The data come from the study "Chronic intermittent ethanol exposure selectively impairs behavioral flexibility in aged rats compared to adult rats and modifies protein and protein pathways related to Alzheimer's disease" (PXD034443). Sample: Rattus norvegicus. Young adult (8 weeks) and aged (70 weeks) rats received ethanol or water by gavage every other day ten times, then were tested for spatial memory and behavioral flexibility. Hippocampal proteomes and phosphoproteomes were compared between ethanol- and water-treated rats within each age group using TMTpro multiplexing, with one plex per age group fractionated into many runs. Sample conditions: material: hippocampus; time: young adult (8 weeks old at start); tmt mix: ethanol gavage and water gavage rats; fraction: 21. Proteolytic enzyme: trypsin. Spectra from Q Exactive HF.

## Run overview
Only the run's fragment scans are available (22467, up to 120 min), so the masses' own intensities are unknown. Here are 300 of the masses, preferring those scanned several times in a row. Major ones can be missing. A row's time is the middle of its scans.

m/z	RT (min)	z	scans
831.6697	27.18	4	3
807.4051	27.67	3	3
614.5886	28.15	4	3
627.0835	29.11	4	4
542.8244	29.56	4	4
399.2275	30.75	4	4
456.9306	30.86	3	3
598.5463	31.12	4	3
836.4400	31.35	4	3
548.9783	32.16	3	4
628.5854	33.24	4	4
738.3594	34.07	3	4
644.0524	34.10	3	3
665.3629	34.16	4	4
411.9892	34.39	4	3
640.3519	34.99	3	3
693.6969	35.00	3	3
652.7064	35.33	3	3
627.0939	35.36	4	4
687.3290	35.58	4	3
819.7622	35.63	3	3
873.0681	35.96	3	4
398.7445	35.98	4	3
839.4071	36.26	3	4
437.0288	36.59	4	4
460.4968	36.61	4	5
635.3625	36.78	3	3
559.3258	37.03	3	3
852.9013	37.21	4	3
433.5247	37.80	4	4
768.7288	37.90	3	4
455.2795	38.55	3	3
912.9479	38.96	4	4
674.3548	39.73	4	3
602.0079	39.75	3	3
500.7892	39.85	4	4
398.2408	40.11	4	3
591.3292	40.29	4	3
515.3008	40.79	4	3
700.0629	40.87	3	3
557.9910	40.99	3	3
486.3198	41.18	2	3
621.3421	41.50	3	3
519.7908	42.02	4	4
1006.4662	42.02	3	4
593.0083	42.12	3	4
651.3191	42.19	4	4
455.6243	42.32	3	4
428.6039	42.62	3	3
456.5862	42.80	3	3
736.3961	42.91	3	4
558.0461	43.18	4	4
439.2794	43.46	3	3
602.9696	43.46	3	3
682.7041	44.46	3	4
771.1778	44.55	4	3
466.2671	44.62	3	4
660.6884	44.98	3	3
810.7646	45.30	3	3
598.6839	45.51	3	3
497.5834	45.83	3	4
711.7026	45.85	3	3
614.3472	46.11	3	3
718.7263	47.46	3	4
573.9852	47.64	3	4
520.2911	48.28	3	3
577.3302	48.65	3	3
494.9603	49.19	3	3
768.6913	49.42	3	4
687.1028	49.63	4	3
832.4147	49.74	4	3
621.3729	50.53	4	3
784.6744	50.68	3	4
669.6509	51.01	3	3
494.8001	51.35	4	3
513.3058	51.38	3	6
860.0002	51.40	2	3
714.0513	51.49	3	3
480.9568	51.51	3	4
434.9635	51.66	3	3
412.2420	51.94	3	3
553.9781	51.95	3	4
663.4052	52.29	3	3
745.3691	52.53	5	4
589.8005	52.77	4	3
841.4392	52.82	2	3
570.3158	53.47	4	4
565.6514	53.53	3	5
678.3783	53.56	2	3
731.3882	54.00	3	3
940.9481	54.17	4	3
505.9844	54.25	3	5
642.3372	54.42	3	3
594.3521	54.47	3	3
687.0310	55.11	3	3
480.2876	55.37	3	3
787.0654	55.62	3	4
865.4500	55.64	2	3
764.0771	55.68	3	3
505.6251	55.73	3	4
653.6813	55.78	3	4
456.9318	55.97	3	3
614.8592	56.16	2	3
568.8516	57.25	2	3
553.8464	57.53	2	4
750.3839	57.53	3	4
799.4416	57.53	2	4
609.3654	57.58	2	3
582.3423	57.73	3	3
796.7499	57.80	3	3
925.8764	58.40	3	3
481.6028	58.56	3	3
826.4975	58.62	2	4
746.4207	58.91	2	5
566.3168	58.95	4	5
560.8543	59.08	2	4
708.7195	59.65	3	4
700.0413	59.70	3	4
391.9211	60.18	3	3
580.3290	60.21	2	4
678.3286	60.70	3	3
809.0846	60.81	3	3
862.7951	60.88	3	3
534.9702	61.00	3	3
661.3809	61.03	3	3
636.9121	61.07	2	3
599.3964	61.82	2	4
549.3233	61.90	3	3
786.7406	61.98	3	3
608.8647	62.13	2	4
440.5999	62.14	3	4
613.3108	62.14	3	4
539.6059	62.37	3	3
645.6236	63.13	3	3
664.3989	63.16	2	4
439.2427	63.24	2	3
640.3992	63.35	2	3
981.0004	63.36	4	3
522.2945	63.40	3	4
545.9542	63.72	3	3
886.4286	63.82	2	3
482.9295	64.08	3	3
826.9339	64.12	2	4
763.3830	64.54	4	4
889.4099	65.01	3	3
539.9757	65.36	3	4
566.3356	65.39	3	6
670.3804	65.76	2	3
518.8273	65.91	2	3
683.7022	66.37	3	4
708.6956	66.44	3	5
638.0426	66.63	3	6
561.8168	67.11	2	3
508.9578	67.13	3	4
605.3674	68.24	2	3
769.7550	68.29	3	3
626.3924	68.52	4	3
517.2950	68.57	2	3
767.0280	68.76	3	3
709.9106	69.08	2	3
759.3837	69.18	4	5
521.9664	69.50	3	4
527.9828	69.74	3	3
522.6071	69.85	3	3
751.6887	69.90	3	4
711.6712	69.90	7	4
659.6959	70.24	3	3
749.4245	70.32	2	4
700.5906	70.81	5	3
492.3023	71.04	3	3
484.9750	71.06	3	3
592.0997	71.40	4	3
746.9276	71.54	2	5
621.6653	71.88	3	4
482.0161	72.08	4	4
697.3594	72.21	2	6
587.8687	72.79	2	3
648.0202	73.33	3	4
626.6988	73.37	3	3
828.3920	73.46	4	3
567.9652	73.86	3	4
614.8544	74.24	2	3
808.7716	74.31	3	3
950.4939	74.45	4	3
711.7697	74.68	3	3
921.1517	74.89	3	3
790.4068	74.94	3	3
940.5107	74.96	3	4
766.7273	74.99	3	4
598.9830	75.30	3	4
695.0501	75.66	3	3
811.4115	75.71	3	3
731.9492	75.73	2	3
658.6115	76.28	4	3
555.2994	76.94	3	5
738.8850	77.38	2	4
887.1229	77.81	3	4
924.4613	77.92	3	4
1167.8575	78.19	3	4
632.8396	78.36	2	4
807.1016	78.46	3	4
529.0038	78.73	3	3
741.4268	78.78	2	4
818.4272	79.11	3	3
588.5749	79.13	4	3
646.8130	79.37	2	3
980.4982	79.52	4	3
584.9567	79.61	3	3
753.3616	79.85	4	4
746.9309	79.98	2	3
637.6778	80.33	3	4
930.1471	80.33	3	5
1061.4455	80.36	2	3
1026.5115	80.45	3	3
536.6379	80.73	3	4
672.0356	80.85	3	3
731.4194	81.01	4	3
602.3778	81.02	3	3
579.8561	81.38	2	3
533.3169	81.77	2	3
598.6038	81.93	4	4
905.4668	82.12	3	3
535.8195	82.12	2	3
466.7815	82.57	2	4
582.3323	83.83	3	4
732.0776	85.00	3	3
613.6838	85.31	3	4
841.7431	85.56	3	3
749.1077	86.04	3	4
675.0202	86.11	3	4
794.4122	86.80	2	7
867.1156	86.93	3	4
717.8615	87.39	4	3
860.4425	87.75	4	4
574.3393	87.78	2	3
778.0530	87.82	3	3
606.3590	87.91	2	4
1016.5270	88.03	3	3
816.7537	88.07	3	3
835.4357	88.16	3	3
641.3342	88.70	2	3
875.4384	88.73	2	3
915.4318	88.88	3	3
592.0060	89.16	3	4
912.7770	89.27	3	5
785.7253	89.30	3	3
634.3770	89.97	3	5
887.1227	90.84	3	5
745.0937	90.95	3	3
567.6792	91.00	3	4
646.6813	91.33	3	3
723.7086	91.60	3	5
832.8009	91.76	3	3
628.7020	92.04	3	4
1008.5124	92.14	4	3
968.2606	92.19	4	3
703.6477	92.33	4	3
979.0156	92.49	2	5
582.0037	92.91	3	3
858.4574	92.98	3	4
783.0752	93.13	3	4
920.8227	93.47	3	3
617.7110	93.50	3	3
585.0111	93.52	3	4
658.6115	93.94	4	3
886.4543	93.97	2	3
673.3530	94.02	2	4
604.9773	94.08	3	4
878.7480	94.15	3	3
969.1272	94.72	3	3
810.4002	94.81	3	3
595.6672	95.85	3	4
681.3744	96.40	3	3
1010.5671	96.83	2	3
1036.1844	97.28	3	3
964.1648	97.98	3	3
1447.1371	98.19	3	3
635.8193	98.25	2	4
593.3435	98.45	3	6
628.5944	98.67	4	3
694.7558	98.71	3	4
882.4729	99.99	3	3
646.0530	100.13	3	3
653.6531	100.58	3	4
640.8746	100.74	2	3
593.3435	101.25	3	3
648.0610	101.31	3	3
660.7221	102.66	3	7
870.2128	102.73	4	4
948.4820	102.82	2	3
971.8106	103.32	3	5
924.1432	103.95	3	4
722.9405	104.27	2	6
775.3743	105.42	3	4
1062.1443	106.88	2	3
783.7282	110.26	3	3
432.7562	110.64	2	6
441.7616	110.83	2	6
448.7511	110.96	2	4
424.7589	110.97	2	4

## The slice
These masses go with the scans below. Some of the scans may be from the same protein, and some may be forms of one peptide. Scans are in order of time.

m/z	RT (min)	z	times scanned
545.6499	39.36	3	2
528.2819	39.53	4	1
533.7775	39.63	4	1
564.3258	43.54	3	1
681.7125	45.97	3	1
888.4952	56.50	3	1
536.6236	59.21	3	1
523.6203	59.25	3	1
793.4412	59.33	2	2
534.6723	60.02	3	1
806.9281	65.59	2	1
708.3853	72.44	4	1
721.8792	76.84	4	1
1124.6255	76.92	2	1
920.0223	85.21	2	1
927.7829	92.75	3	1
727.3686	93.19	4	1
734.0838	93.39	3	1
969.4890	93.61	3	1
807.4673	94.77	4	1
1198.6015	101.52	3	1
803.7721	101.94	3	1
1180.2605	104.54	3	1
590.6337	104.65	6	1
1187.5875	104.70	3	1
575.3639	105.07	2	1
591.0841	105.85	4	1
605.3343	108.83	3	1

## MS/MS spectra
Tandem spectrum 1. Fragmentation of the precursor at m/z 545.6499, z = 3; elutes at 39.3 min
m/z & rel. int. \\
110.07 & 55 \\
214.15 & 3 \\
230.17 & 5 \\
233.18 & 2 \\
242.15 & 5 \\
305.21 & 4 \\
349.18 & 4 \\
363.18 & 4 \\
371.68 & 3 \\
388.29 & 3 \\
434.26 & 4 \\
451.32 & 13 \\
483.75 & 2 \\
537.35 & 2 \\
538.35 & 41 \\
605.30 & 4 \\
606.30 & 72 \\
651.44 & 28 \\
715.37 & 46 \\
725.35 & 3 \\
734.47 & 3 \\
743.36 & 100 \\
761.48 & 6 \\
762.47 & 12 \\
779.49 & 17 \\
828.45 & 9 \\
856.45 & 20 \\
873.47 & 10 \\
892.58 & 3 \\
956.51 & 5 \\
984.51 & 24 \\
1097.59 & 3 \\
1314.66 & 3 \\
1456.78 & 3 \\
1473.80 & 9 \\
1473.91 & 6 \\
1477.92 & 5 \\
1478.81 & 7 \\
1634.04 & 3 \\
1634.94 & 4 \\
Annotation:
743.36  b4+
606.30  b3+
110.07  imm H
715.37  a4+
538.35  y2+
651.44  y3+
984.51  b6+
856.45  b5+
779.49  y4+
451.32  y1+
762.47  y4-NH3+
828.45  a5+
761.48  y4-H2O+
956.51  a6+
242.15  LQ internal
1634.94  precursor+
363.18  b4-H2O++
434.26  b1+
305.21  cleaved tag
725.35  b4-H2O+
892.58  y5+
1097.59  b7+
214.15  LQ-CO internal
483.75  b6-H2O++
Candidate peptides:
- [+304.2071]-EGDHLQISK[+304.2071]: 99%

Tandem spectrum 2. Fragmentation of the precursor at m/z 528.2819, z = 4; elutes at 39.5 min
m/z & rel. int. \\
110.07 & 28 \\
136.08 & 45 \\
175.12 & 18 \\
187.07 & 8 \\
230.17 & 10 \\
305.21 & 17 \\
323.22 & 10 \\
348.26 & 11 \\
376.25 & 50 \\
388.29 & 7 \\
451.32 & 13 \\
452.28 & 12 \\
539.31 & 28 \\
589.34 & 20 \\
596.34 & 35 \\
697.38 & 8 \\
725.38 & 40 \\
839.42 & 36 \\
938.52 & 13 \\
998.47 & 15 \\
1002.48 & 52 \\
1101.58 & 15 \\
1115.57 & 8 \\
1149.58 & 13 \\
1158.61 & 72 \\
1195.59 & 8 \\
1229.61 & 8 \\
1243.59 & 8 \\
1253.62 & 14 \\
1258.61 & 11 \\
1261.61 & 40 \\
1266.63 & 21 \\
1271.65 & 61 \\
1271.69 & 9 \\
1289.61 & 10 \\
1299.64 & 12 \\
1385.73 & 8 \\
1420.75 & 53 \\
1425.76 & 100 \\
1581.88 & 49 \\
Annotation:
1158.61  y7+
376.25  b1+
136.08  imm Y
725.38  b4+
839.42  b5+
596.34  b3+
539.31  b2+
175.12  y1+
305.21  cleaved tag
1101.58  y6+
938.52  y5+
348.26  a1+
1271.69  y8+
1385.73  y9+
697.38  a4+
Candidate peptides:
- [+304.2071]-AYGENIGYSEK[+304.2071]DR: 99%

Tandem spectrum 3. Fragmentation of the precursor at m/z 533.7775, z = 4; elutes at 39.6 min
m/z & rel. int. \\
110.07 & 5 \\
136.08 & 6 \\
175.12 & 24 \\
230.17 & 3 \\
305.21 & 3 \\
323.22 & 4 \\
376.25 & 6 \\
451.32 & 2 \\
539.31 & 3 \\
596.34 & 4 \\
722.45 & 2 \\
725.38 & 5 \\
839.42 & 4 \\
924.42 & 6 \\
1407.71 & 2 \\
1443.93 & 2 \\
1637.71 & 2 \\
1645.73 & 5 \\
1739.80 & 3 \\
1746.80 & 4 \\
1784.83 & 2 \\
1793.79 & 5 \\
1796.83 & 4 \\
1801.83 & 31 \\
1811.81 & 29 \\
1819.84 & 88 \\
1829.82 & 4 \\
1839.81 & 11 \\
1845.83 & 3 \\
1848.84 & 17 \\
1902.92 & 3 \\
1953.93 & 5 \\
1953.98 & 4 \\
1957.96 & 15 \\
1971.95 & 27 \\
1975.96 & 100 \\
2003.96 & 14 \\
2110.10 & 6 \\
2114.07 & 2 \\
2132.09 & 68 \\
Annotation: nothing assigned
Candidate peptides: no confident match

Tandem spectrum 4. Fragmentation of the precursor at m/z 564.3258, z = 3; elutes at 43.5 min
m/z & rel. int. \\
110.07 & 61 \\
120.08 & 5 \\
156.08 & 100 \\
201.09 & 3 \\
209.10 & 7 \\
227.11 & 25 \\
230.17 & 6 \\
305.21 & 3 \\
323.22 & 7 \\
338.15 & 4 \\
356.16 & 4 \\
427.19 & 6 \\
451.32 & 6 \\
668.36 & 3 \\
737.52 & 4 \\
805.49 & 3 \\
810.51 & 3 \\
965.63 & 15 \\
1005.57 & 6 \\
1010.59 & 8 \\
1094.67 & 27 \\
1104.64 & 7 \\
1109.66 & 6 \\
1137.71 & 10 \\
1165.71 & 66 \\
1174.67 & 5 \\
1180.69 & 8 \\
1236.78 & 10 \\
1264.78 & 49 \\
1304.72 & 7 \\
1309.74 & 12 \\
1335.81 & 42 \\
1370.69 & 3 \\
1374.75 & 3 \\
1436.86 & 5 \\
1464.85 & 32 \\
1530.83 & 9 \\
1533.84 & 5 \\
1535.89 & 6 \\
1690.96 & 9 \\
Annotation:
156.08  y1+
1165.71  b5+
110.07  imm H
1264.78  b6+
1335.81  b7+
1464.85  b8+
1094.67  b4+
227.11  y2+
965.63  b3+
1236.78  a6+
1137.71  a5+
1690.96  precursor+
209.10  y2-H2O+
1535.89  b9+
427.19  y4+
1436.86  a8+
356.16  y3+
737.52  b1+
338.15  y3-H2O+
305.21  cleaved tag
201.09  EA internal
Candidate peptides:
- [+304.2071]-K[+304.2071]LDEAVAEAH: 99%

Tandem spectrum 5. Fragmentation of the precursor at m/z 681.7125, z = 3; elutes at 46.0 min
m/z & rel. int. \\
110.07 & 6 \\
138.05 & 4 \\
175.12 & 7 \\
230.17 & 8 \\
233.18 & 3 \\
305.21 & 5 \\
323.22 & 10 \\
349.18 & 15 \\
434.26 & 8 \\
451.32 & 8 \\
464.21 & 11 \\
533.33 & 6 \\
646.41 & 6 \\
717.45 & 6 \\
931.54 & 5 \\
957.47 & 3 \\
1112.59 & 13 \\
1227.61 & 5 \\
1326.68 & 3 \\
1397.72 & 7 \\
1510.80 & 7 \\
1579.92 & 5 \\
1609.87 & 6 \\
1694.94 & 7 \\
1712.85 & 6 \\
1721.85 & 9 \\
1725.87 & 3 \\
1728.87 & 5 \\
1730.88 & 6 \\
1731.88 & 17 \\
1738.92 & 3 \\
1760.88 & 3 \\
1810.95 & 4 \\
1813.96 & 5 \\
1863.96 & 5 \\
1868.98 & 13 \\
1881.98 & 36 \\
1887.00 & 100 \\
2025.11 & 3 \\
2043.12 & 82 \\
Annotation:
2043.12  precursor+
349.18  y3+
1112.59  y7+
464.21  y4+
434.26  b1+
1397.72  y10+
1694.94  b10+
175.12  y1+
1510.80  y11+
717.45  b4+
646.41  b3+
533.33  b2+
1609.87  y12+
305.21  cleaved tag
931.54  b6+
1227.61  y8+
1579.92  b9+
1326.68  y9+
Candidate peptides:
- [+304.2071]-EVLAVDK[+304.2071]TDDSSR: 99%

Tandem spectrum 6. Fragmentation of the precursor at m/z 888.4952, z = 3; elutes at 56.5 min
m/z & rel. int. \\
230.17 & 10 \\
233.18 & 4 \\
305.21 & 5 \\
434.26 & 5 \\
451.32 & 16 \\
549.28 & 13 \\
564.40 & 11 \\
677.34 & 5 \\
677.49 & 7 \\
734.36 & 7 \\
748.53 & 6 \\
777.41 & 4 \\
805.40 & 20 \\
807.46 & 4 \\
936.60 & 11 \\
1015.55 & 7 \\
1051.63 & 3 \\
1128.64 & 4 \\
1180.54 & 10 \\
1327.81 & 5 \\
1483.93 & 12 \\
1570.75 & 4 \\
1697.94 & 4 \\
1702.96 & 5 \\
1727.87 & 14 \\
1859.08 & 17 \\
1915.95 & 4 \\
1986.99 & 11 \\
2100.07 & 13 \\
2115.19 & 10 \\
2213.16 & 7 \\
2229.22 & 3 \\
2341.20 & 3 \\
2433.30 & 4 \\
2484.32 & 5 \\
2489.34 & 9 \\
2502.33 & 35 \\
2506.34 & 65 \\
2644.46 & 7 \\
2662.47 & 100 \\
Annotation:
805.40  b6+
1859.08  y11+
451.32  y1+
1727.87  b11+
549.28  b2+
2100.07  b15+
1483.93  y8+
1986.99  b14+
564.40  y2+
936.60  y6+
1180.54  b9+
2115.19  y15+
2213.16  b16+
734.36  b5+
677.49  y3+
748.53  y4+
677.34  b4+
305.21  cleaved tag
434.26  b1+
777.41  a6+
1915.95  b13+
1051.63  y7+
Candidate peptides:
- [+304.2071]-EDGAGAPYDK[+304.2071]DSTAIIK[+304.2071]: 99%

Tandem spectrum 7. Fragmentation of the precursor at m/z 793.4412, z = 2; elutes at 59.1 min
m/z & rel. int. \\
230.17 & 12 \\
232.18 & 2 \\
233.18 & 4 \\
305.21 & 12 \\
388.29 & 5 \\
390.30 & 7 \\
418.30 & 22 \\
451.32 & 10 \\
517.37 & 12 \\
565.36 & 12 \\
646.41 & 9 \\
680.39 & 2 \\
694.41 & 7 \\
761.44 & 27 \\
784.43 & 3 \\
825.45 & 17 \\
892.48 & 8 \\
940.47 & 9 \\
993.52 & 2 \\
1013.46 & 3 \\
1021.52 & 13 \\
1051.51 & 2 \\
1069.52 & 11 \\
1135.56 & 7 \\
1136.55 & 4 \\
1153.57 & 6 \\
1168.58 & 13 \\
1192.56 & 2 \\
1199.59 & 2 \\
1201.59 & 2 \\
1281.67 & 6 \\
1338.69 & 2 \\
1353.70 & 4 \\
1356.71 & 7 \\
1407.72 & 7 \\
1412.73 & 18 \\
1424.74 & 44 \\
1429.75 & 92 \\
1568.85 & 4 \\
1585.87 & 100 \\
Annotation:
1585.87  precursor+
761.44  b4+
418.30  b1+
825.45  y4+
1168.58  y7+
1021.52  b6+
517.37  b2+
565.36  y2+
305.21  cleaved tag
1069.52  y6+
451.32  y1+
940.47  y5+
646.41  b3+
892.48  b5+
390.30  a1+
1135.56  b7+
694.41  y3+
784.43  precursor-H2O++
993.52  a6+
1051.51  y6-H2O+
Candidate peptides:
- [+304.2071]-LVEDMENK[+304.2071]: 99%

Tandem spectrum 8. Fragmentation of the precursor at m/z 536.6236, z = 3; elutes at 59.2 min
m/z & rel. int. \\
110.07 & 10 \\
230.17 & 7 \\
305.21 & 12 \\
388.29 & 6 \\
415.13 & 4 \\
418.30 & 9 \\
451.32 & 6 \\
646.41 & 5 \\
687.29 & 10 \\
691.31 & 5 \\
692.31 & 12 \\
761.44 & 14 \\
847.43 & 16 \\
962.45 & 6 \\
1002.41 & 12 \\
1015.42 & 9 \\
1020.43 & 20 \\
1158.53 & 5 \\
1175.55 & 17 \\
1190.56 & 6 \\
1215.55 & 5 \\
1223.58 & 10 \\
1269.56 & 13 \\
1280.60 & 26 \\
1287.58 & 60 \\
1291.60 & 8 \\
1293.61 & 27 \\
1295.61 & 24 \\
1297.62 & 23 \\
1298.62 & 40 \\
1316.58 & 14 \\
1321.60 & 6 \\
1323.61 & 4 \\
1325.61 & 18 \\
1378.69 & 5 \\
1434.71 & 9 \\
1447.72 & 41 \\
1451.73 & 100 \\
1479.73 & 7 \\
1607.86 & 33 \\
Annotation:
1607.86  precursor+
847.43  y4+
761.44  b4+
305.21  cleaved tag
418.30  b1+
451.32  y1+
962.45  y5+
1190.56  y7+
646.41  b3+
Candidate peptides:
- [+304.2071]-LVEDMENK[+304.2071] plus a sodium ion in place of a proton (+21.982 Da), site not determined: 40%

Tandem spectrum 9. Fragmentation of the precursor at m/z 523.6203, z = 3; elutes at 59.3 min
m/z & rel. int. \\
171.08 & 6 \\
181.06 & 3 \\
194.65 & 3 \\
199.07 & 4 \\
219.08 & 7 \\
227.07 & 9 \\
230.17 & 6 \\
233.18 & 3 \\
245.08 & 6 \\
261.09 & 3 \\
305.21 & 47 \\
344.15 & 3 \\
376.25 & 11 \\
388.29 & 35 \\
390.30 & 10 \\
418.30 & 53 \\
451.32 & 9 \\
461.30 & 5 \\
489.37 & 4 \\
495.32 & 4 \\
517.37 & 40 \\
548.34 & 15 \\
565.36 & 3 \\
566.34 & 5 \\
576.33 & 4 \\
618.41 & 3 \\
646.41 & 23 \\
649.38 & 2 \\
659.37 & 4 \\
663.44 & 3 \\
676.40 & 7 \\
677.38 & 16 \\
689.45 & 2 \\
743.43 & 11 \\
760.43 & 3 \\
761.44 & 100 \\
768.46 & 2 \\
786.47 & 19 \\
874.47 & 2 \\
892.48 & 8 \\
Relative to scan 7, this peptide measures about 17.03 Da lighter. Shared peaks include scan 7's b1+, b2+, b3+, b4+, b5+ and y1+. Moved by the same mass: that scan's y2+ to 548.34, y3+ to 677.38.
Annotation:
761.44  b4+
418.30  b1+
305.21  cleaved tag
517.37  b2+
646.41  b3+
677.38  y3+
548.34  y2+
743.43  b4-H2O+
390.30  a1+
451.32  y1+
227.07  EN[-17.0265] internal
892.48  b5+
245.08  ED internal
489.37  a2+
659.37  y3-H2O+
199.07  EN[-17.0265]-CO internal
618.41  a3+
261.09  ME internal
344.15  VED internal
874.47  b5-H2O+
Candidate peptides:
- [+304.2071]-LVEDMEN[-17.0265]K[+304.2071]: 70%

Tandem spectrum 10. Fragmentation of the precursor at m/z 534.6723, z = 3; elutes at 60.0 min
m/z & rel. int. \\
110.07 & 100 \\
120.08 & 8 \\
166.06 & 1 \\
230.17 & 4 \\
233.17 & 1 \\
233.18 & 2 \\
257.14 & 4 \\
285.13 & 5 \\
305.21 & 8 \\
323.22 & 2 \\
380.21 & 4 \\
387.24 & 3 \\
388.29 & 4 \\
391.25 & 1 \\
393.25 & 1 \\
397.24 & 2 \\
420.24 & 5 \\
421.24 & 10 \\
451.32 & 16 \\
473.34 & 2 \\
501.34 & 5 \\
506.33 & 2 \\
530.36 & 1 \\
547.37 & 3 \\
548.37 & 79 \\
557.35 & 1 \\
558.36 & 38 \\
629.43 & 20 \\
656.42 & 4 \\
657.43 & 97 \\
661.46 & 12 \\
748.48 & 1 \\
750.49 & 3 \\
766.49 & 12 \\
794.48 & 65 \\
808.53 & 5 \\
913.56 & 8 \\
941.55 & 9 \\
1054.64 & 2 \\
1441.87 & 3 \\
Annotation:
110.07  imm H
657.43  b4+
548.37  y2+
794.48  b5+
558.36  b3+
629.43  a4+
451.32  y1+
766.49  a5+
661.46  y3+
941.55  b6+
120.08  imm F
305.21  cleaved tag
913.56  a6+
808.53  y4+
285.13  HF internal
501.34  b2+
257.14  HF-CO internal
473.34  a2+
1054.64  b7+
530.36  a3+
Candidate peptides:
- [+304.2071]-PVGVHFLPK[+304.2071]: 99%

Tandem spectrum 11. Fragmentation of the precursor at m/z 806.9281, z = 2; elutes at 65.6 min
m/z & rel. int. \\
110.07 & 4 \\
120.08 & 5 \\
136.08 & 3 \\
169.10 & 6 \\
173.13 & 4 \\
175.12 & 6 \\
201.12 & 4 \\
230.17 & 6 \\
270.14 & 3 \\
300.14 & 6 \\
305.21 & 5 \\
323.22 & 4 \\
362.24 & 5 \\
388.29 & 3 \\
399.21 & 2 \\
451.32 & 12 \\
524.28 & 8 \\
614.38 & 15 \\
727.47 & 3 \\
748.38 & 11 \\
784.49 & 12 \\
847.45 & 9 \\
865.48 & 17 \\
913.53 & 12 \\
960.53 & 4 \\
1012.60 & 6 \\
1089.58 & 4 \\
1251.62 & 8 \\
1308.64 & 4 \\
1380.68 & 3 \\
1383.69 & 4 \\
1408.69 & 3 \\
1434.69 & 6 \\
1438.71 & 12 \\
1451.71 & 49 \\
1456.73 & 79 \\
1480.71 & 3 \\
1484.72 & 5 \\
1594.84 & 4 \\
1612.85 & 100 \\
Annotation:
1612.85  precursor+
865.48  y7+
748.38  b5+
847.45  b6+
1251.62  y11+
524.28  y4+
175.12  y1+
305.21  cleaved tag
120.08  imm F
362.24  b1+
1089.58  b8+
960.53  b7+
Candidate peptides:
- [+304.2071]-GPSSDVIETFTR: 99%

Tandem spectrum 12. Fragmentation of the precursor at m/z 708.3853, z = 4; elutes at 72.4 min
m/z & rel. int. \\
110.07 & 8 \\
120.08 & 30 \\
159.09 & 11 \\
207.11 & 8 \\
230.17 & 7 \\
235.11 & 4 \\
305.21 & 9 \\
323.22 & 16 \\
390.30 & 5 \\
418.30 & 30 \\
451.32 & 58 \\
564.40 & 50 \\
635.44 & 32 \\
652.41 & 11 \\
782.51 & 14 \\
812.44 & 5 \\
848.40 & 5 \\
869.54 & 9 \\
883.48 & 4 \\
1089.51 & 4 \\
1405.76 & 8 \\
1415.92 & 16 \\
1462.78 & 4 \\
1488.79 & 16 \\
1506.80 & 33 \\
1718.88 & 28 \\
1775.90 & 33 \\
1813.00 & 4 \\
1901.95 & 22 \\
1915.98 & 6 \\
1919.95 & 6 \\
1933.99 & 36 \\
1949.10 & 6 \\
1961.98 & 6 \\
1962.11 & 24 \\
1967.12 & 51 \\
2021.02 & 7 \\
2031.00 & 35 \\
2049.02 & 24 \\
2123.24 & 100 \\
Annotation: nothing assigned
Candidate peptides: not identified

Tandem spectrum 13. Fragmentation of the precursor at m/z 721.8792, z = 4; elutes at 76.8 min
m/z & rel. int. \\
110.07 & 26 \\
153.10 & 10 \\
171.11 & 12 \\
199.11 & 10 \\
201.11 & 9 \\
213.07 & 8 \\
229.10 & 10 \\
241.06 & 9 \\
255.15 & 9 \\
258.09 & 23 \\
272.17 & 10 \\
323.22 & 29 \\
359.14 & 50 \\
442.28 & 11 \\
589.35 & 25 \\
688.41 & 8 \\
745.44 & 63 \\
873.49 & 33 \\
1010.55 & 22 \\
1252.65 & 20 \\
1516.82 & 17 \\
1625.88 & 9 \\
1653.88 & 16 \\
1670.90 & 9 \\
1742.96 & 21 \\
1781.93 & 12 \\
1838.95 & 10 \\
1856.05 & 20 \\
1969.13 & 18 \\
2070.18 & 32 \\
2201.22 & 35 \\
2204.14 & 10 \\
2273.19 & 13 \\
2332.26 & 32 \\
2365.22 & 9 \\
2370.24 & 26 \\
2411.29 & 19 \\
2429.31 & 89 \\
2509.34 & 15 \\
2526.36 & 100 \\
Annotation:
745.44  y7+
873.49  y8+
110.07  imm H
589.35  y5+
1010.55  y9+
1252.65  y12+
442.28  y4+
2204.14  y21-H2O+
272.17  y2+
255.15  y2-NH3+
688.41  y6+
Candidate peptides:
- [+304.2071]-C[+57.0215]PTPPMMTLISVGGQHQGVFGLPR: 90%

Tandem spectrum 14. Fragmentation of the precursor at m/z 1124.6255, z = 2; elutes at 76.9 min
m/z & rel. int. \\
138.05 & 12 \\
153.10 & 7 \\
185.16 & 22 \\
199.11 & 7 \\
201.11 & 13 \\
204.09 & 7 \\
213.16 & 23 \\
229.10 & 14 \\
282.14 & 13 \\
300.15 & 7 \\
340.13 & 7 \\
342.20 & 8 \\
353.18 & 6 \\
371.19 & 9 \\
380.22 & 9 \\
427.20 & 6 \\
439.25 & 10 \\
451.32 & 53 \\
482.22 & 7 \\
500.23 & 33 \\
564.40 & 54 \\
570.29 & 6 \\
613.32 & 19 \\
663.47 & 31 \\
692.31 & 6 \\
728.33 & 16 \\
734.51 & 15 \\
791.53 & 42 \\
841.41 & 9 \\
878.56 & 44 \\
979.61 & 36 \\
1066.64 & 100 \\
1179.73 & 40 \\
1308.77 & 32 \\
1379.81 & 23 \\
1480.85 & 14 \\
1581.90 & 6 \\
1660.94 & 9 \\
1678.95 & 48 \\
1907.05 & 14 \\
Annotation:
1066.64  y8+
564.40  y2+
451.32  y1+
1678.95  y14+
878.56  y6+
791.53  y5+
1179.73  y9+
979.61  y7+
500.23  PTTAE internal
1308.77  y10+
663.47  y3+
213.16  b2+
1379.81  y11+
185.16  a2+
613.32  PTTAEI internal
734.51  y4+
229.10  PM internal
1907.05  y16+
1480.85  y12+
201.11  PM-CO internal
282.14  PTT-H2O internal
439.25  b4+
1660.94  y14-H2O+
371.19  PTTA internal
342.20  b3+
199.11  PT internal
300.15  PTT internal
427.20  PMPT internal
1581.90  y13+
570.29  b5+
Candidate peptides:
- VLEPMPTTAEISTSGAVLK[+304.2071]: 99%

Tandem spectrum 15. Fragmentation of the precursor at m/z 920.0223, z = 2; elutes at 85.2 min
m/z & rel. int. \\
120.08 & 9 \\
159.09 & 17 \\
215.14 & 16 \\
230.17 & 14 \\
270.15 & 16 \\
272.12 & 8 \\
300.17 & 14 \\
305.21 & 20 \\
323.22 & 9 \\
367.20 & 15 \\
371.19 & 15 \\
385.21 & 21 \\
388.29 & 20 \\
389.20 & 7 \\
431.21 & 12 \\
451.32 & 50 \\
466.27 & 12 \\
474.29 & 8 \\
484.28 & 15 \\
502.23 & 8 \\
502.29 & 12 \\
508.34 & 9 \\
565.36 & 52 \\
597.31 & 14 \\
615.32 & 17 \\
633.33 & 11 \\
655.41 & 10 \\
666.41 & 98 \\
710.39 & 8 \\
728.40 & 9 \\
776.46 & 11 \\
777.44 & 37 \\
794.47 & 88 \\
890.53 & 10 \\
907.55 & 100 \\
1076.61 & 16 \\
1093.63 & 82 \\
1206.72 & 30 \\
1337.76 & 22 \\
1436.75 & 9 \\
Annotation:
907.55  y5+
666.41  y3+
794.47  y4+
1093.63  y6+
565.36  y2+
451.32  y1+
777.44  y4-NH3+
1206.72  y7+
1337.76  y8+
385.21  b4-H2O+
305.21  cleaved tag
159.09  imm W
615.32  b6-H2O+
1076.61  y6-NH3+
215.14  b2+
484.28  b5-H2O+
300.17  LW internal
502.29  b5+
431.21  MLW internal
633.33  b6+
776.46  y4-H2O+
890.53  y5-NH3+
728.40  b7-H2O+
474.29  a5+
389.20  TSTV internal
Candidate peptides:
- LTSTVMLWLQTNK[+304.2071]: 99%

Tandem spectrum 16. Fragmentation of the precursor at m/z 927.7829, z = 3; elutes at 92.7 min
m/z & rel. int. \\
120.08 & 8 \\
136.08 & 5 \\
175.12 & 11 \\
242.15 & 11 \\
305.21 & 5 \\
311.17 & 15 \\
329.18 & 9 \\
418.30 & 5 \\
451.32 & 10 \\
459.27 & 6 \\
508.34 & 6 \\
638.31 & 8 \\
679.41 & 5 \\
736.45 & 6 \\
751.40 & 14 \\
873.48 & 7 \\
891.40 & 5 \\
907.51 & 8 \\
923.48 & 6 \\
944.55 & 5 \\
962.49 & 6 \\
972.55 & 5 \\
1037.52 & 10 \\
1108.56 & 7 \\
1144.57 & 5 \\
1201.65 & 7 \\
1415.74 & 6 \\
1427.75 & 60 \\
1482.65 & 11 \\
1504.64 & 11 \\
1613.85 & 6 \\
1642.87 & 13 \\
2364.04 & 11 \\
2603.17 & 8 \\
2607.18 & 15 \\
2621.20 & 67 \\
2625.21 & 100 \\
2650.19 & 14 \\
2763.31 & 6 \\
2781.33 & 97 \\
Annotation:
2781.33  precursor+
1482.65  y12+
2364.04  y19+
175.12  y1+
120.08  imm F
418.30  b1+
305.21  cleaved tag
679.41  b3+
136.08  imm Y
891.40  y7+
Candidate peptides:
- [+304.2071]-IFNIQLEDEGLYEC[+57.0215]EAENIR + a sodium ion in place of a proton (+21.982 Da) (site open): 40%

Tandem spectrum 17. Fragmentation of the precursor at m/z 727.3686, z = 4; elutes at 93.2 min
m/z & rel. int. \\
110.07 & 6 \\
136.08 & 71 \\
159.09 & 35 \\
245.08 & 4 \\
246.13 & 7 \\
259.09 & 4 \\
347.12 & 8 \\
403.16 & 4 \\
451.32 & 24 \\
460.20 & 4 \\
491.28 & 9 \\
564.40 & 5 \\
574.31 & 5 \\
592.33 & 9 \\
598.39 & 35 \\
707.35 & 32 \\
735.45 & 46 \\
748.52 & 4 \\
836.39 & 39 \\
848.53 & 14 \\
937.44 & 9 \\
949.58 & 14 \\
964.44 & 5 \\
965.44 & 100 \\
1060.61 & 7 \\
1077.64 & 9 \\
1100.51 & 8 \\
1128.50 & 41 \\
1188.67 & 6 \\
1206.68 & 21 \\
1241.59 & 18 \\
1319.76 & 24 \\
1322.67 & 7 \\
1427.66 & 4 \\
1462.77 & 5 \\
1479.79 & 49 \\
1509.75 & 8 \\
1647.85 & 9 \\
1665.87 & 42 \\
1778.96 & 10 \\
Annotation:
965.44  b6+
136.08  imm Y
1479.79  y9+
735.45  y3+
1665.87  y10+
1128.50  b7+
836.39  b5+
598.39  y2+
159.09  imm W
707.35  b4+
1319.76  y8+
451.32  y1+
1206.68  y7+
1241.59  b8+
848.53  y4+
949.58  y5+
1778.96  y11+
592.33  b3+
937.44  a6+
1077.64  y6+
491.28  b2+
1647.85  y10-H2O+
1100.51  a7+
347.12  WC[+57.0215] internal
1060.61  y6-NH3+
1188.67  y7-H2O+
110.07  imm H
574.31  b3-H2O+
1462.77  y9-NH3+
460.20  LWC[+57.0215] internal
259.09  EE internal
1427.66  b9+
245.08  DE internal
403.16  C[+57.0215]IE internal
Candidate peptides:
- [+304.2071]-GETDEEYLWC[+57.0215]IEQTLHFK[+304.2071]: 99%

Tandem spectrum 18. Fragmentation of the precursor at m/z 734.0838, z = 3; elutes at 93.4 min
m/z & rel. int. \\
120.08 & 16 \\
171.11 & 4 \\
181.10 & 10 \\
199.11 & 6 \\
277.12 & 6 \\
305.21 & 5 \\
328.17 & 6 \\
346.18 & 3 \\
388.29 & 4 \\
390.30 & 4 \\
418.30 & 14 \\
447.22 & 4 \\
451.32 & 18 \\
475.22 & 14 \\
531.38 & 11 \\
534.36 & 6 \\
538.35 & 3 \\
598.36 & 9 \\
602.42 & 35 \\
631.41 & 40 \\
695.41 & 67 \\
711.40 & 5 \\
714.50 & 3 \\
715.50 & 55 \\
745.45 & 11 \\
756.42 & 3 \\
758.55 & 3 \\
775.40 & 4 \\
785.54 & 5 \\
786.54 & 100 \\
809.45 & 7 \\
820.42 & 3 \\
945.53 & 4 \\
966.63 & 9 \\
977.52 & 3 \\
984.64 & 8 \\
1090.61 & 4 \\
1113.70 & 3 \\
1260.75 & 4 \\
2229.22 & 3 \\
Annotation:
786.54  b5+
695.41  y3+
715.50  b4+
631.41  y3-CH4SO+
602.42  b3+
451.32  y1+
120.08  imm F
475.22  PTFE internal
418.30  b1+
531.38  b2+
745.45  y4-CH4SO+
181.10  PT-H2O internal
966.63  b7-H2O+
598.36  y2+
984.64  b7+
809.45  y4+
199.11  PT internal
534.36  y2-CH4SO+
277.12  FE internal
328.17  PTF-H2O internal
305.21  cleaved tag
171.11  PT-CO internal
1260.75  b9+
390.30  a1+
1113.70  b8-H2O+
758.55  a5+
346.18  PTF internal
Candidate peptides:
- [+304.2071]-ILALAPTFEMNPM[+15.9949]K[+304.2071]: 99%

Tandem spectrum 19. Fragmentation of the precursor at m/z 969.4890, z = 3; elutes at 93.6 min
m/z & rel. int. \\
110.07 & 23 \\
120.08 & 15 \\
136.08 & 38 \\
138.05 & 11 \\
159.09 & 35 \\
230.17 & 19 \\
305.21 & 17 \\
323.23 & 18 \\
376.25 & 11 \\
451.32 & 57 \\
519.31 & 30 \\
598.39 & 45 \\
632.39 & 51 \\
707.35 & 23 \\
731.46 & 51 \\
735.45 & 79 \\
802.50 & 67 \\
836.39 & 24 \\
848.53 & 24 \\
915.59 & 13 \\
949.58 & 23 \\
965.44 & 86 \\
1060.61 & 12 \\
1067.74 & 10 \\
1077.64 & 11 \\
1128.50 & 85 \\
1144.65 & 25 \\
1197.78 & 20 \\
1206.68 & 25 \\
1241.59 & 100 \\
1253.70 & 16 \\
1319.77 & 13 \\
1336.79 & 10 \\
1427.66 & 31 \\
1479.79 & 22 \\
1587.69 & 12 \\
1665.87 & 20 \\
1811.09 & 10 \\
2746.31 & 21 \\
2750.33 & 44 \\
Same neutral mass as scan 17, in a different charge state and at about the same time. Shared peaks include scan 17's y3+, y4+, y5+, y6+, y7+, y8+, y9+ and y10+.
Annotation:
1241.59  b8+
965.44  b6+
1128.50  b7+
735.45  y3+
451.32  y1+
598.39  y2+
136.08  imm Y
159.09  imm W
1427.66  b9+
1206.68  y7+
848.53  y4+
836.39  b5+
949.58  y5+
110.07  imm H
707.35  b4+
1479.79  y9+
1665.87  y10+
305.21  cleaved tag
120.08  imm F
1319.77  y8+
1060.61  y6-NH3+
1587.69  b10+
1077.64  y6+
Candidate peptides:
- [+304.2071]-GETDEEYLWC[+57.0215]IEQTLHFK[+304.2071]: 99%

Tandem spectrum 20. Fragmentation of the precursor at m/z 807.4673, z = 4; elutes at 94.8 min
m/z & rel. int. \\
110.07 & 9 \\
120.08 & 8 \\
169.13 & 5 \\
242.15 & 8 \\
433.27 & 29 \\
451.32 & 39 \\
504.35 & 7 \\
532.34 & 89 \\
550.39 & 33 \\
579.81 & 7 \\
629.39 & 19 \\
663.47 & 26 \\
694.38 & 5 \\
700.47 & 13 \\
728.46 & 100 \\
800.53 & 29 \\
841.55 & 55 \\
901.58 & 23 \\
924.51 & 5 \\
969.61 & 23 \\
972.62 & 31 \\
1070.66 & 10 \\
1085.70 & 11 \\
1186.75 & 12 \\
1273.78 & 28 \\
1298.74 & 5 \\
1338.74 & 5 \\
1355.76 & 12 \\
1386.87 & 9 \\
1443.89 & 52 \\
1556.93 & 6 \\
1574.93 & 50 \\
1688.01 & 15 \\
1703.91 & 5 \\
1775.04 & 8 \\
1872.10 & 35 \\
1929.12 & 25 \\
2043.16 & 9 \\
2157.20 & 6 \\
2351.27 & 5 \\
Annotation:
728.46  b4+
532.34  b2+
841.55  b5+
1443.89  y11+
1574.93  y12+
451.32  y1+
1872.10  y15+
550.39  y2+
972.62  y6+
800.53  y4+
433.27  b1+
1273.78  y9+
663.47  y3+
1929.12  y16+
901.58  y5+
969.61  b6+
629.39  b3+
1688.01  y13+
700.47  a4+
1355.76  b10+
1186.75  y8+
1085.70  y7+
1070.66  b7+
110.07  imm H
1386.87  y10+
2043.16  y17+
1775.04  y14+
242.15  LQ internal
504.35  a2+
2157.20  y18+
1338.74  b10-NH3+
1298.74  b9+
Candidate peptides:
- [+304.2071]-QVPVLQTNNGPSLMGLSTIATHLVK[+304.2071]: 99%

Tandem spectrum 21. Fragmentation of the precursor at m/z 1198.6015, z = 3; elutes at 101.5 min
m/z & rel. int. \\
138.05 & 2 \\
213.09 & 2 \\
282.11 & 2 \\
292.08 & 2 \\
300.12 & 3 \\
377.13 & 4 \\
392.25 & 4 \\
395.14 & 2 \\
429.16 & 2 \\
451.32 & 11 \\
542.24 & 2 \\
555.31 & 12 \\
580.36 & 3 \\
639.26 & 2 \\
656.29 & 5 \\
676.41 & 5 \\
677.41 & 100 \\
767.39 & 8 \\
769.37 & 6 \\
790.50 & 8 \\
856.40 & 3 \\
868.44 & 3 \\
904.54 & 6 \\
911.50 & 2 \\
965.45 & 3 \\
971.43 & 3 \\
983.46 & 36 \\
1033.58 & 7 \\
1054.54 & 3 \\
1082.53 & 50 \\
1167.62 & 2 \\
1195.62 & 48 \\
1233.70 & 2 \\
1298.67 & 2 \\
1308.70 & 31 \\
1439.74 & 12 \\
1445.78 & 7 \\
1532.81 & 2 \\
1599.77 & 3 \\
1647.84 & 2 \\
Annotation: nothing assigned
Candidate peptides: unknown

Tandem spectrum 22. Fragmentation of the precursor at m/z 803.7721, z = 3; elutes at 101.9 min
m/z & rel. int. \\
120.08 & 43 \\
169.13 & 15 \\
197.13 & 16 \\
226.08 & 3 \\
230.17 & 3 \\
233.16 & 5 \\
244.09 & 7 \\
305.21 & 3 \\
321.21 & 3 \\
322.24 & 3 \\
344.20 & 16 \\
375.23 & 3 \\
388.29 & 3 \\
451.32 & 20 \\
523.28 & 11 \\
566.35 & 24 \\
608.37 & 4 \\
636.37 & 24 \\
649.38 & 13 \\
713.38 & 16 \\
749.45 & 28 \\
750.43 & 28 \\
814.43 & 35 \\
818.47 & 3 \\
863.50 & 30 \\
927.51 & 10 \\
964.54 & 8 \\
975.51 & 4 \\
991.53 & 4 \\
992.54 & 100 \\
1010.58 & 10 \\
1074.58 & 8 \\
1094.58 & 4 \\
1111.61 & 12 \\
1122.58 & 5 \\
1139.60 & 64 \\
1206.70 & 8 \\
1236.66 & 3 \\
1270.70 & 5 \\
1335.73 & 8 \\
Annotation:
992.54  b5+
1139.60  b6+
120.08  imm F
814.43  y4+
863.50  b4+
750.43  y4-CH4SO+
749.45  b3+
566.35  y2+
636.37  b2+
451.32  y1+
197.13  PV internal
713.38  y3+
344.20  FPV internal
169.13  PV-CO internal
649.38  y3-CH4SO+
1111.61  a6+
523.28  b1+
927.51  y5+
1010.58  y6-CH4SO+
964.54  a5+
1074.58  y6+
1206.70  y8-CH4SO+
1335.73  b8+
244.09  NE internal
1270.70  y8+
1122.58  b6-NH3+
975.51  b5-NH3+
608.37  a2+
1236.66  b7+
226.08  NE-H2O internal
305.21  cleaved tag
Candidate peptides:
- [+304.2071]-W[+31.9898]LLNEFPVFITM[+15.9949]DK[+304.2071]: 90%

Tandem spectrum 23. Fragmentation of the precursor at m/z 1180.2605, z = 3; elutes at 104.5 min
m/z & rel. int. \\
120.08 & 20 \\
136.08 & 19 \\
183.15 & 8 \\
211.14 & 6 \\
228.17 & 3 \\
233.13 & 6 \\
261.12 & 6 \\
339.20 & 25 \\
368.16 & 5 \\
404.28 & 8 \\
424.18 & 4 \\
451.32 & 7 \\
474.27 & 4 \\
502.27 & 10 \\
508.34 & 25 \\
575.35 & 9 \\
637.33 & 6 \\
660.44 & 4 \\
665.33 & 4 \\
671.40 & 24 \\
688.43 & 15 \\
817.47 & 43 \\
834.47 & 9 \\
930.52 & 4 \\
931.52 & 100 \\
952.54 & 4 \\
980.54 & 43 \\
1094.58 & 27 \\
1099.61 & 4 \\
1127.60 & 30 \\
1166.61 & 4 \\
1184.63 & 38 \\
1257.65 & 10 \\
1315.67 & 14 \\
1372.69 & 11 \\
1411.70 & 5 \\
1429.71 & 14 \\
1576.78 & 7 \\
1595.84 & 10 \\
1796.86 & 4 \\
Annotation:
931.52  y5+
817.47  b5+
980.54  b6+
1184.63  b8+
1127.60  b7+
1094.58  y6+
339.20  PLQ internal
508.34  y2+
671.40  y3+
120.08  imm F
136.08  imm Y
688.43  b4+
1429.71  b11+
1315.67  b9+
1372.69  b10+
502.27  PLQY internal
1257.65  y7+
1595.84  y10+
834.47  y4+
575.35  b3+
183.15  PL-CO internal
404.28  b1+
1576.78  b12+
451.32  y1+
211.14  PL internal
261.12  YP internal
233.13  YP-CO internal
368.16  YFG internal
1411.70  b11-H2O+
660.44  a4+
665.33  PLQYY internal
952.54  a6+
1099.61  a7+
1166.61  b8-H2O+
424.18  YYP internal
1796.86  b14+
Candidate peptides:
- [+304.2071]-VGNIEYFGMGGFYGFPLQYYPYYGK[+304.2071]: 99%

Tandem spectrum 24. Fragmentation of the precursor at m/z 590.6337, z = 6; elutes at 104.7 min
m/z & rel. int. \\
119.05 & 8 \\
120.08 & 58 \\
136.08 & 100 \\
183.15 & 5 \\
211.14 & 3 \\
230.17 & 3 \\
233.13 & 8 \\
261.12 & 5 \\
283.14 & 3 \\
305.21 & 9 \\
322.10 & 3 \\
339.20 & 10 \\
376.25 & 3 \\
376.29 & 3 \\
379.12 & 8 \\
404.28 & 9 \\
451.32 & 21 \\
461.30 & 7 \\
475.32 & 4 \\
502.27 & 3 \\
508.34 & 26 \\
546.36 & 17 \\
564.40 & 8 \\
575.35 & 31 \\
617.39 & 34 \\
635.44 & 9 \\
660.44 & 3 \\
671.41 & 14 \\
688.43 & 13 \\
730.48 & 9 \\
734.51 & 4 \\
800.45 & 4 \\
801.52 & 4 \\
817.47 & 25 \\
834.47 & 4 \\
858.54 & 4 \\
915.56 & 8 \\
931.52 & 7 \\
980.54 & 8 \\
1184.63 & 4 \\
The same neutral mass as scan 23, at another charge and at about the same time. Recurring here: that scan's b5+, b6+, b8+, y1+, y2+, y3+, y4+ and y5+.
Annotation:
136.08  imm Y
120.08  imm F
575.35  b3+
508.34  y2+
817.47  b5+
451.32  y1+
671.41  y3+
688.43  b4+
339.20  PLQ internal
404.28  b1+
305.21  cleaved tag
980.54  b6+
461.30  b2+
931.52  y5+
183.15  PL-CO internal
834.47  y4+
1184.63  b8+
800.45  b5-NH3+
660.44  a4+
502.27  PLQY internal
211.14  PL internal
376.29  a1+
Candidate peptides:
- [+304.2071]-VGNIEYFGMGGFYGFPLQYYPYYGK[+304.2071]: 99%

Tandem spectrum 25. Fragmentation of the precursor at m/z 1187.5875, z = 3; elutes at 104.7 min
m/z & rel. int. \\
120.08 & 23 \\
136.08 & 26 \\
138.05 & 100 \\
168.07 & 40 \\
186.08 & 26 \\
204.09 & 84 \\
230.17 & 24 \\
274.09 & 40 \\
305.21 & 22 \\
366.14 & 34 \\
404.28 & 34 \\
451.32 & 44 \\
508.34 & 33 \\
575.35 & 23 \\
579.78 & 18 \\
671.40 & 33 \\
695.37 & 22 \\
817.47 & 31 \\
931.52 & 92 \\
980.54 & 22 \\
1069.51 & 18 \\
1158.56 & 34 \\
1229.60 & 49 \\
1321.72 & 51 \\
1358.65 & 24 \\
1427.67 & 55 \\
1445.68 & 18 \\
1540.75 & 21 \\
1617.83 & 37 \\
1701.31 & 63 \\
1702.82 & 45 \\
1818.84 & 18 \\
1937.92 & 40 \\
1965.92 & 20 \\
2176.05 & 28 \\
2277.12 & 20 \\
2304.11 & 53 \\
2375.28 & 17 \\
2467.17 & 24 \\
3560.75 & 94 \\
Annotation: nothing assigned
Candidate peptides: not identified

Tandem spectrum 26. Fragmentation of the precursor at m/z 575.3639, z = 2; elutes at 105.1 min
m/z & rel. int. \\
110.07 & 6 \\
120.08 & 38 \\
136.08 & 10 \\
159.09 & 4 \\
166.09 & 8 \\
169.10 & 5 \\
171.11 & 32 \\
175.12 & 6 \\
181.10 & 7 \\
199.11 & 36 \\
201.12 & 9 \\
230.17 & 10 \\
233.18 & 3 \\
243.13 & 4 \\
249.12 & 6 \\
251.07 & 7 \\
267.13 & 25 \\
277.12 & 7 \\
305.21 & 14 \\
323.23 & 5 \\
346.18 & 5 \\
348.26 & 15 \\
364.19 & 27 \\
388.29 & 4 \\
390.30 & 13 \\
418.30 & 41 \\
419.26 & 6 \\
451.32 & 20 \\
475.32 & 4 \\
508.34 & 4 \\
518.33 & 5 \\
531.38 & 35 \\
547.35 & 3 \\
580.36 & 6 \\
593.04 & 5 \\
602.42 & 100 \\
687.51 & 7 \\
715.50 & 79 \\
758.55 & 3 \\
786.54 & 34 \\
Compared with scan 18, the neutral mass is about 1050.52 Da lighter. Recurring here: that scan's b1+, b2+, b3+, b4+ and b5+.
Annotation:
602.42  b3+
715.50  b4+
418.30  b1+
120.08  imm F
199.11  PT internal
531.38  b2+
786.54  b5+
171.11  PT-CO internal
364.19  y3+
267.13  y2+
305.21  cleaved tag
390.30  a1+
166.09  y1+
687.51  a4+
181.10  PT-H2O internal
249.12  y2-H2O+
346.18  y3-H2O+
169.10  AP internal
758.55  a5+
Candidate peptides:
- [+304.2071]-ILALAPTF: 99%

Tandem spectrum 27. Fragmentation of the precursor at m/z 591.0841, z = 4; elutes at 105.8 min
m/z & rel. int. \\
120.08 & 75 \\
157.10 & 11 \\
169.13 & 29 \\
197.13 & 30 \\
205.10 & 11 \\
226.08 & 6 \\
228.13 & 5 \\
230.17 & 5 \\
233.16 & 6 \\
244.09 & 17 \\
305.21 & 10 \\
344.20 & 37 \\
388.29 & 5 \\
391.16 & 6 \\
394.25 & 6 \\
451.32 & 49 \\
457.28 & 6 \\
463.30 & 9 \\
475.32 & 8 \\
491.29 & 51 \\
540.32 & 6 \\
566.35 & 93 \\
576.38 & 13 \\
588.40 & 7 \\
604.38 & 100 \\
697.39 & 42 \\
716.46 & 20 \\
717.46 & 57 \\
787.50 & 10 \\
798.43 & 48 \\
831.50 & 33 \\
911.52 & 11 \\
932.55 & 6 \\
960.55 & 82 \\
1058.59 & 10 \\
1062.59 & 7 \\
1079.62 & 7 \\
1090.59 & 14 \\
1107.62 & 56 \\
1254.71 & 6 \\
Annotation:
604.38  b2+
566.35  y2+
960.55  b5+
120.08  imm F
717.46  b3+
1107.62  b6+
491.29  b1+
451.32  y1+
798.43  y4+
697.39  y3+
344.20  FPV internal
831.50  b4+
197.13  PV internal
169.13  PV-CO internal
244.09  NE internal
1090.59  b6-NH3+
576.38  a2+
911.52  y5+
1058.59  y6+
305.21  cleaved tag
463.30  a1+
1079.62  a6+
1254.71  y8+
457.28  PVFI internal
391.16  NEF internal
226.08  NE-H2O internal
932.55  a5+
228.13  LN internal
Candidate peptides:
- [+304.2071]-WLLNEFPVFITMDK[+304.2071]: 99%

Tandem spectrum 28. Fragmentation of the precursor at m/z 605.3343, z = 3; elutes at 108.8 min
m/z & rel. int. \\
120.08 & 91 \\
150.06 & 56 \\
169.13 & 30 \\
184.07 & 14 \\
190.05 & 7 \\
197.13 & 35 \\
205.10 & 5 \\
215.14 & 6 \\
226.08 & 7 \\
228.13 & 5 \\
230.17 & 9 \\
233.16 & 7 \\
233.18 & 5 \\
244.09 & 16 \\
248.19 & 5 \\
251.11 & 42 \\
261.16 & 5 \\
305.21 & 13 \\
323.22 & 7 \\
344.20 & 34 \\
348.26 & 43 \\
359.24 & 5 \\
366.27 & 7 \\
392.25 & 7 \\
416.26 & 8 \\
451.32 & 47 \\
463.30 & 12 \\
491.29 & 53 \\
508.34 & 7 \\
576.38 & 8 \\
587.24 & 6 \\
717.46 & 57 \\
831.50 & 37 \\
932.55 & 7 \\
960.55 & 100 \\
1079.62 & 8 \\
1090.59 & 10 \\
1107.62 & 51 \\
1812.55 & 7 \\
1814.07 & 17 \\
Compared with scan 27, this peptide measures about 547.33 Da lighter. Recurring here: scan 27's b1+, b3+, b4+, b5+ and b6+. Shifted by that mass: scan 27's y3+ to 150.06 (y1+ here), y4+ to 251.11 (y2+ here).
Annotation:
960.55  b5+
120.08  imm F
717.46  b3+
150.06  y1+
491.29  b1+
1107.62  b6+
251.11  y2+
831.50  b4+
197.13  PV internal
344.20  FPV internal
169.13  PV-CO internal
244.09  NE internal
305.21  cleaved tag
463.30  a1+
1090.59  b6-NH3+
576.38  a2+
1079.62  a6+
233.16  FI-CO internal
226.08  NE-H2O internal
932.55  a5+
215.14  IT internal
261.16  FI internal
228.13  LN internal
Candidate peptides:
- [+304.2071]-WLLNEFPVFITM: 99%

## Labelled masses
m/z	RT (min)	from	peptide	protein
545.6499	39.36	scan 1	[+304.2071]-EGDHLQISK[+304.2071]	Ppt1
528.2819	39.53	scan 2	[+304.2071]-AYGENIGYSEK[+304.2071]DR	Atp1b1
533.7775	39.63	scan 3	not assigned	-
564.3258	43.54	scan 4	[+304.2071]-K[+304.2071]LDEAVAEAH	Ahcy
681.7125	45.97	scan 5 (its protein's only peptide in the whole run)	[+304.2071]-EVLAVDK[+304.2071]TDDSSR	Tbc1d8b (rests on one peptide)
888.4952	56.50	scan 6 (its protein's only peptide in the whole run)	[+304.2071]-EDGAGAPYDK[+304.2071]DSTAIIK[+304.2071]	Rragd (rests on one peptide)
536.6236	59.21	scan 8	[+304.2071]-LVEDMENK[+304.2071] plus a sodium ion in place of a proton (+21.982 Da), site not determined (only a guess)	Capzb, if the peptide is right
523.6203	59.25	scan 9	[+304.2071]-LVEDMEN[-17.0265]K[+304.2071] (uncertain)	Capzb, if the peptide is right
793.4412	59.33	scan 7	[+304.2071]-LVEDMENK[+304.2071]	Capzb
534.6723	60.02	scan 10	[+304.2071]-PVGVHFLPK[+304.2071]	Ahcy
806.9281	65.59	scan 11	[+304.2071]-GPSSDVIETFTR	Cntn1
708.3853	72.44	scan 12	not assigned	-
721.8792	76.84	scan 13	[+304.2071]-C[+57.0215]PTPPMMTLISVGGQHQGVFGLPR	Ppt1
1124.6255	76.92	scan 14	VLEPMPTTAEISTSGAVLK[+304.2071]	Cntn1
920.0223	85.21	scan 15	LTSTVMLWLQTNK[+304.2071]	Capzb
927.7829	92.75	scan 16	[+304.2071]-IFNIQLEDEGLYEC[+57.0215]EAENIR with a sodium ion in place of a proton (+21.982 Da) (unlocalised) (only a guess)	Cntn1, if the peptide is right
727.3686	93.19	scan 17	[+304.2071]-GETDEEYLWC[+57.0215]IEQTLHFK[+304.2071]	Ahcy
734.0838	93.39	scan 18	[+304.2071]-ILALAPTFEMNPM[+15.9949]K[+304.2071]	Cntn1
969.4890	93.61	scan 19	[+304.2071]-GETDEEYLWC[+57.0215]IEQTLHFK[+304.2071]	Ahcy
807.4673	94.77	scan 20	[+304.2071]-QVPVLQTNNGPSLMGLSTIATHLVK[+304.2071]	Eef1e1
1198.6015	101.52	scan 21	not assigned	-
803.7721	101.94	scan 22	[+304.2071]-W[+31.9898]LLNEFPVFITM[+15.9949]DK[+304.2071]	Cntn1
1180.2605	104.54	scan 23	[+304.2071]-VGNIEYFGMGGFYGFPLQYYPYYGK[+304.2071]	Atp1b1
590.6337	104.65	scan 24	[+304.2071]-VGNIEYFGMGGFYGFPLQYYPYYGK[+304.2071]	Atp1b1
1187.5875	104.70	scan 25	not assigned	-
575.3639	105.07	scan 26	[+304.2071]-ILALAPTF	Cntn1
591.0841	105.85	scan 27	[+304.2071]-WLLNEFPVFITMDK[+304.2071]	Cntn1
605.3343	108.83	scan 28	[+304.2071]-WLLNEFPVFITM	Cntn1

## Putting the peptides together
- Scans 1 and 13: 2 peptides of Palmitoyl-protein thioesterase 1 (Ppt1, P45479). These scans cover residues 128-151 and 286-294 of its 306 residues.
- Scans 2, 23 and 24: 2 peptides of Sodium/potassium-transporting ATPase subunit beta-1 (Atp1b1, P07340). These scans cover residues 225-249 and 279-291 of its 304 residues.
- Scans 4, 10, 17 and 19: 3 peptides of Adenosylhomocysteinase (Ahcy, P10760). These scans cover residues 104-121 and 380-398 of its 432 residues.
- Scans 7 and 15: 2 peptides of F-actin-capping protein subunit beta (Capzb, Q5XI32). These scans cover residues 169-181 and 216-223 of its 272 residues. Scans 8 and 9 may belong here too.
- Scans 11, 14, 18, 22, 26, 27 and 28: 6 peptides of Contactin-1 (Cntn1, Q63198). These scans cover residues 172-185, 278-296, 408-421 and 892-903 of its 1021 residues. Scan 16 may belong here too.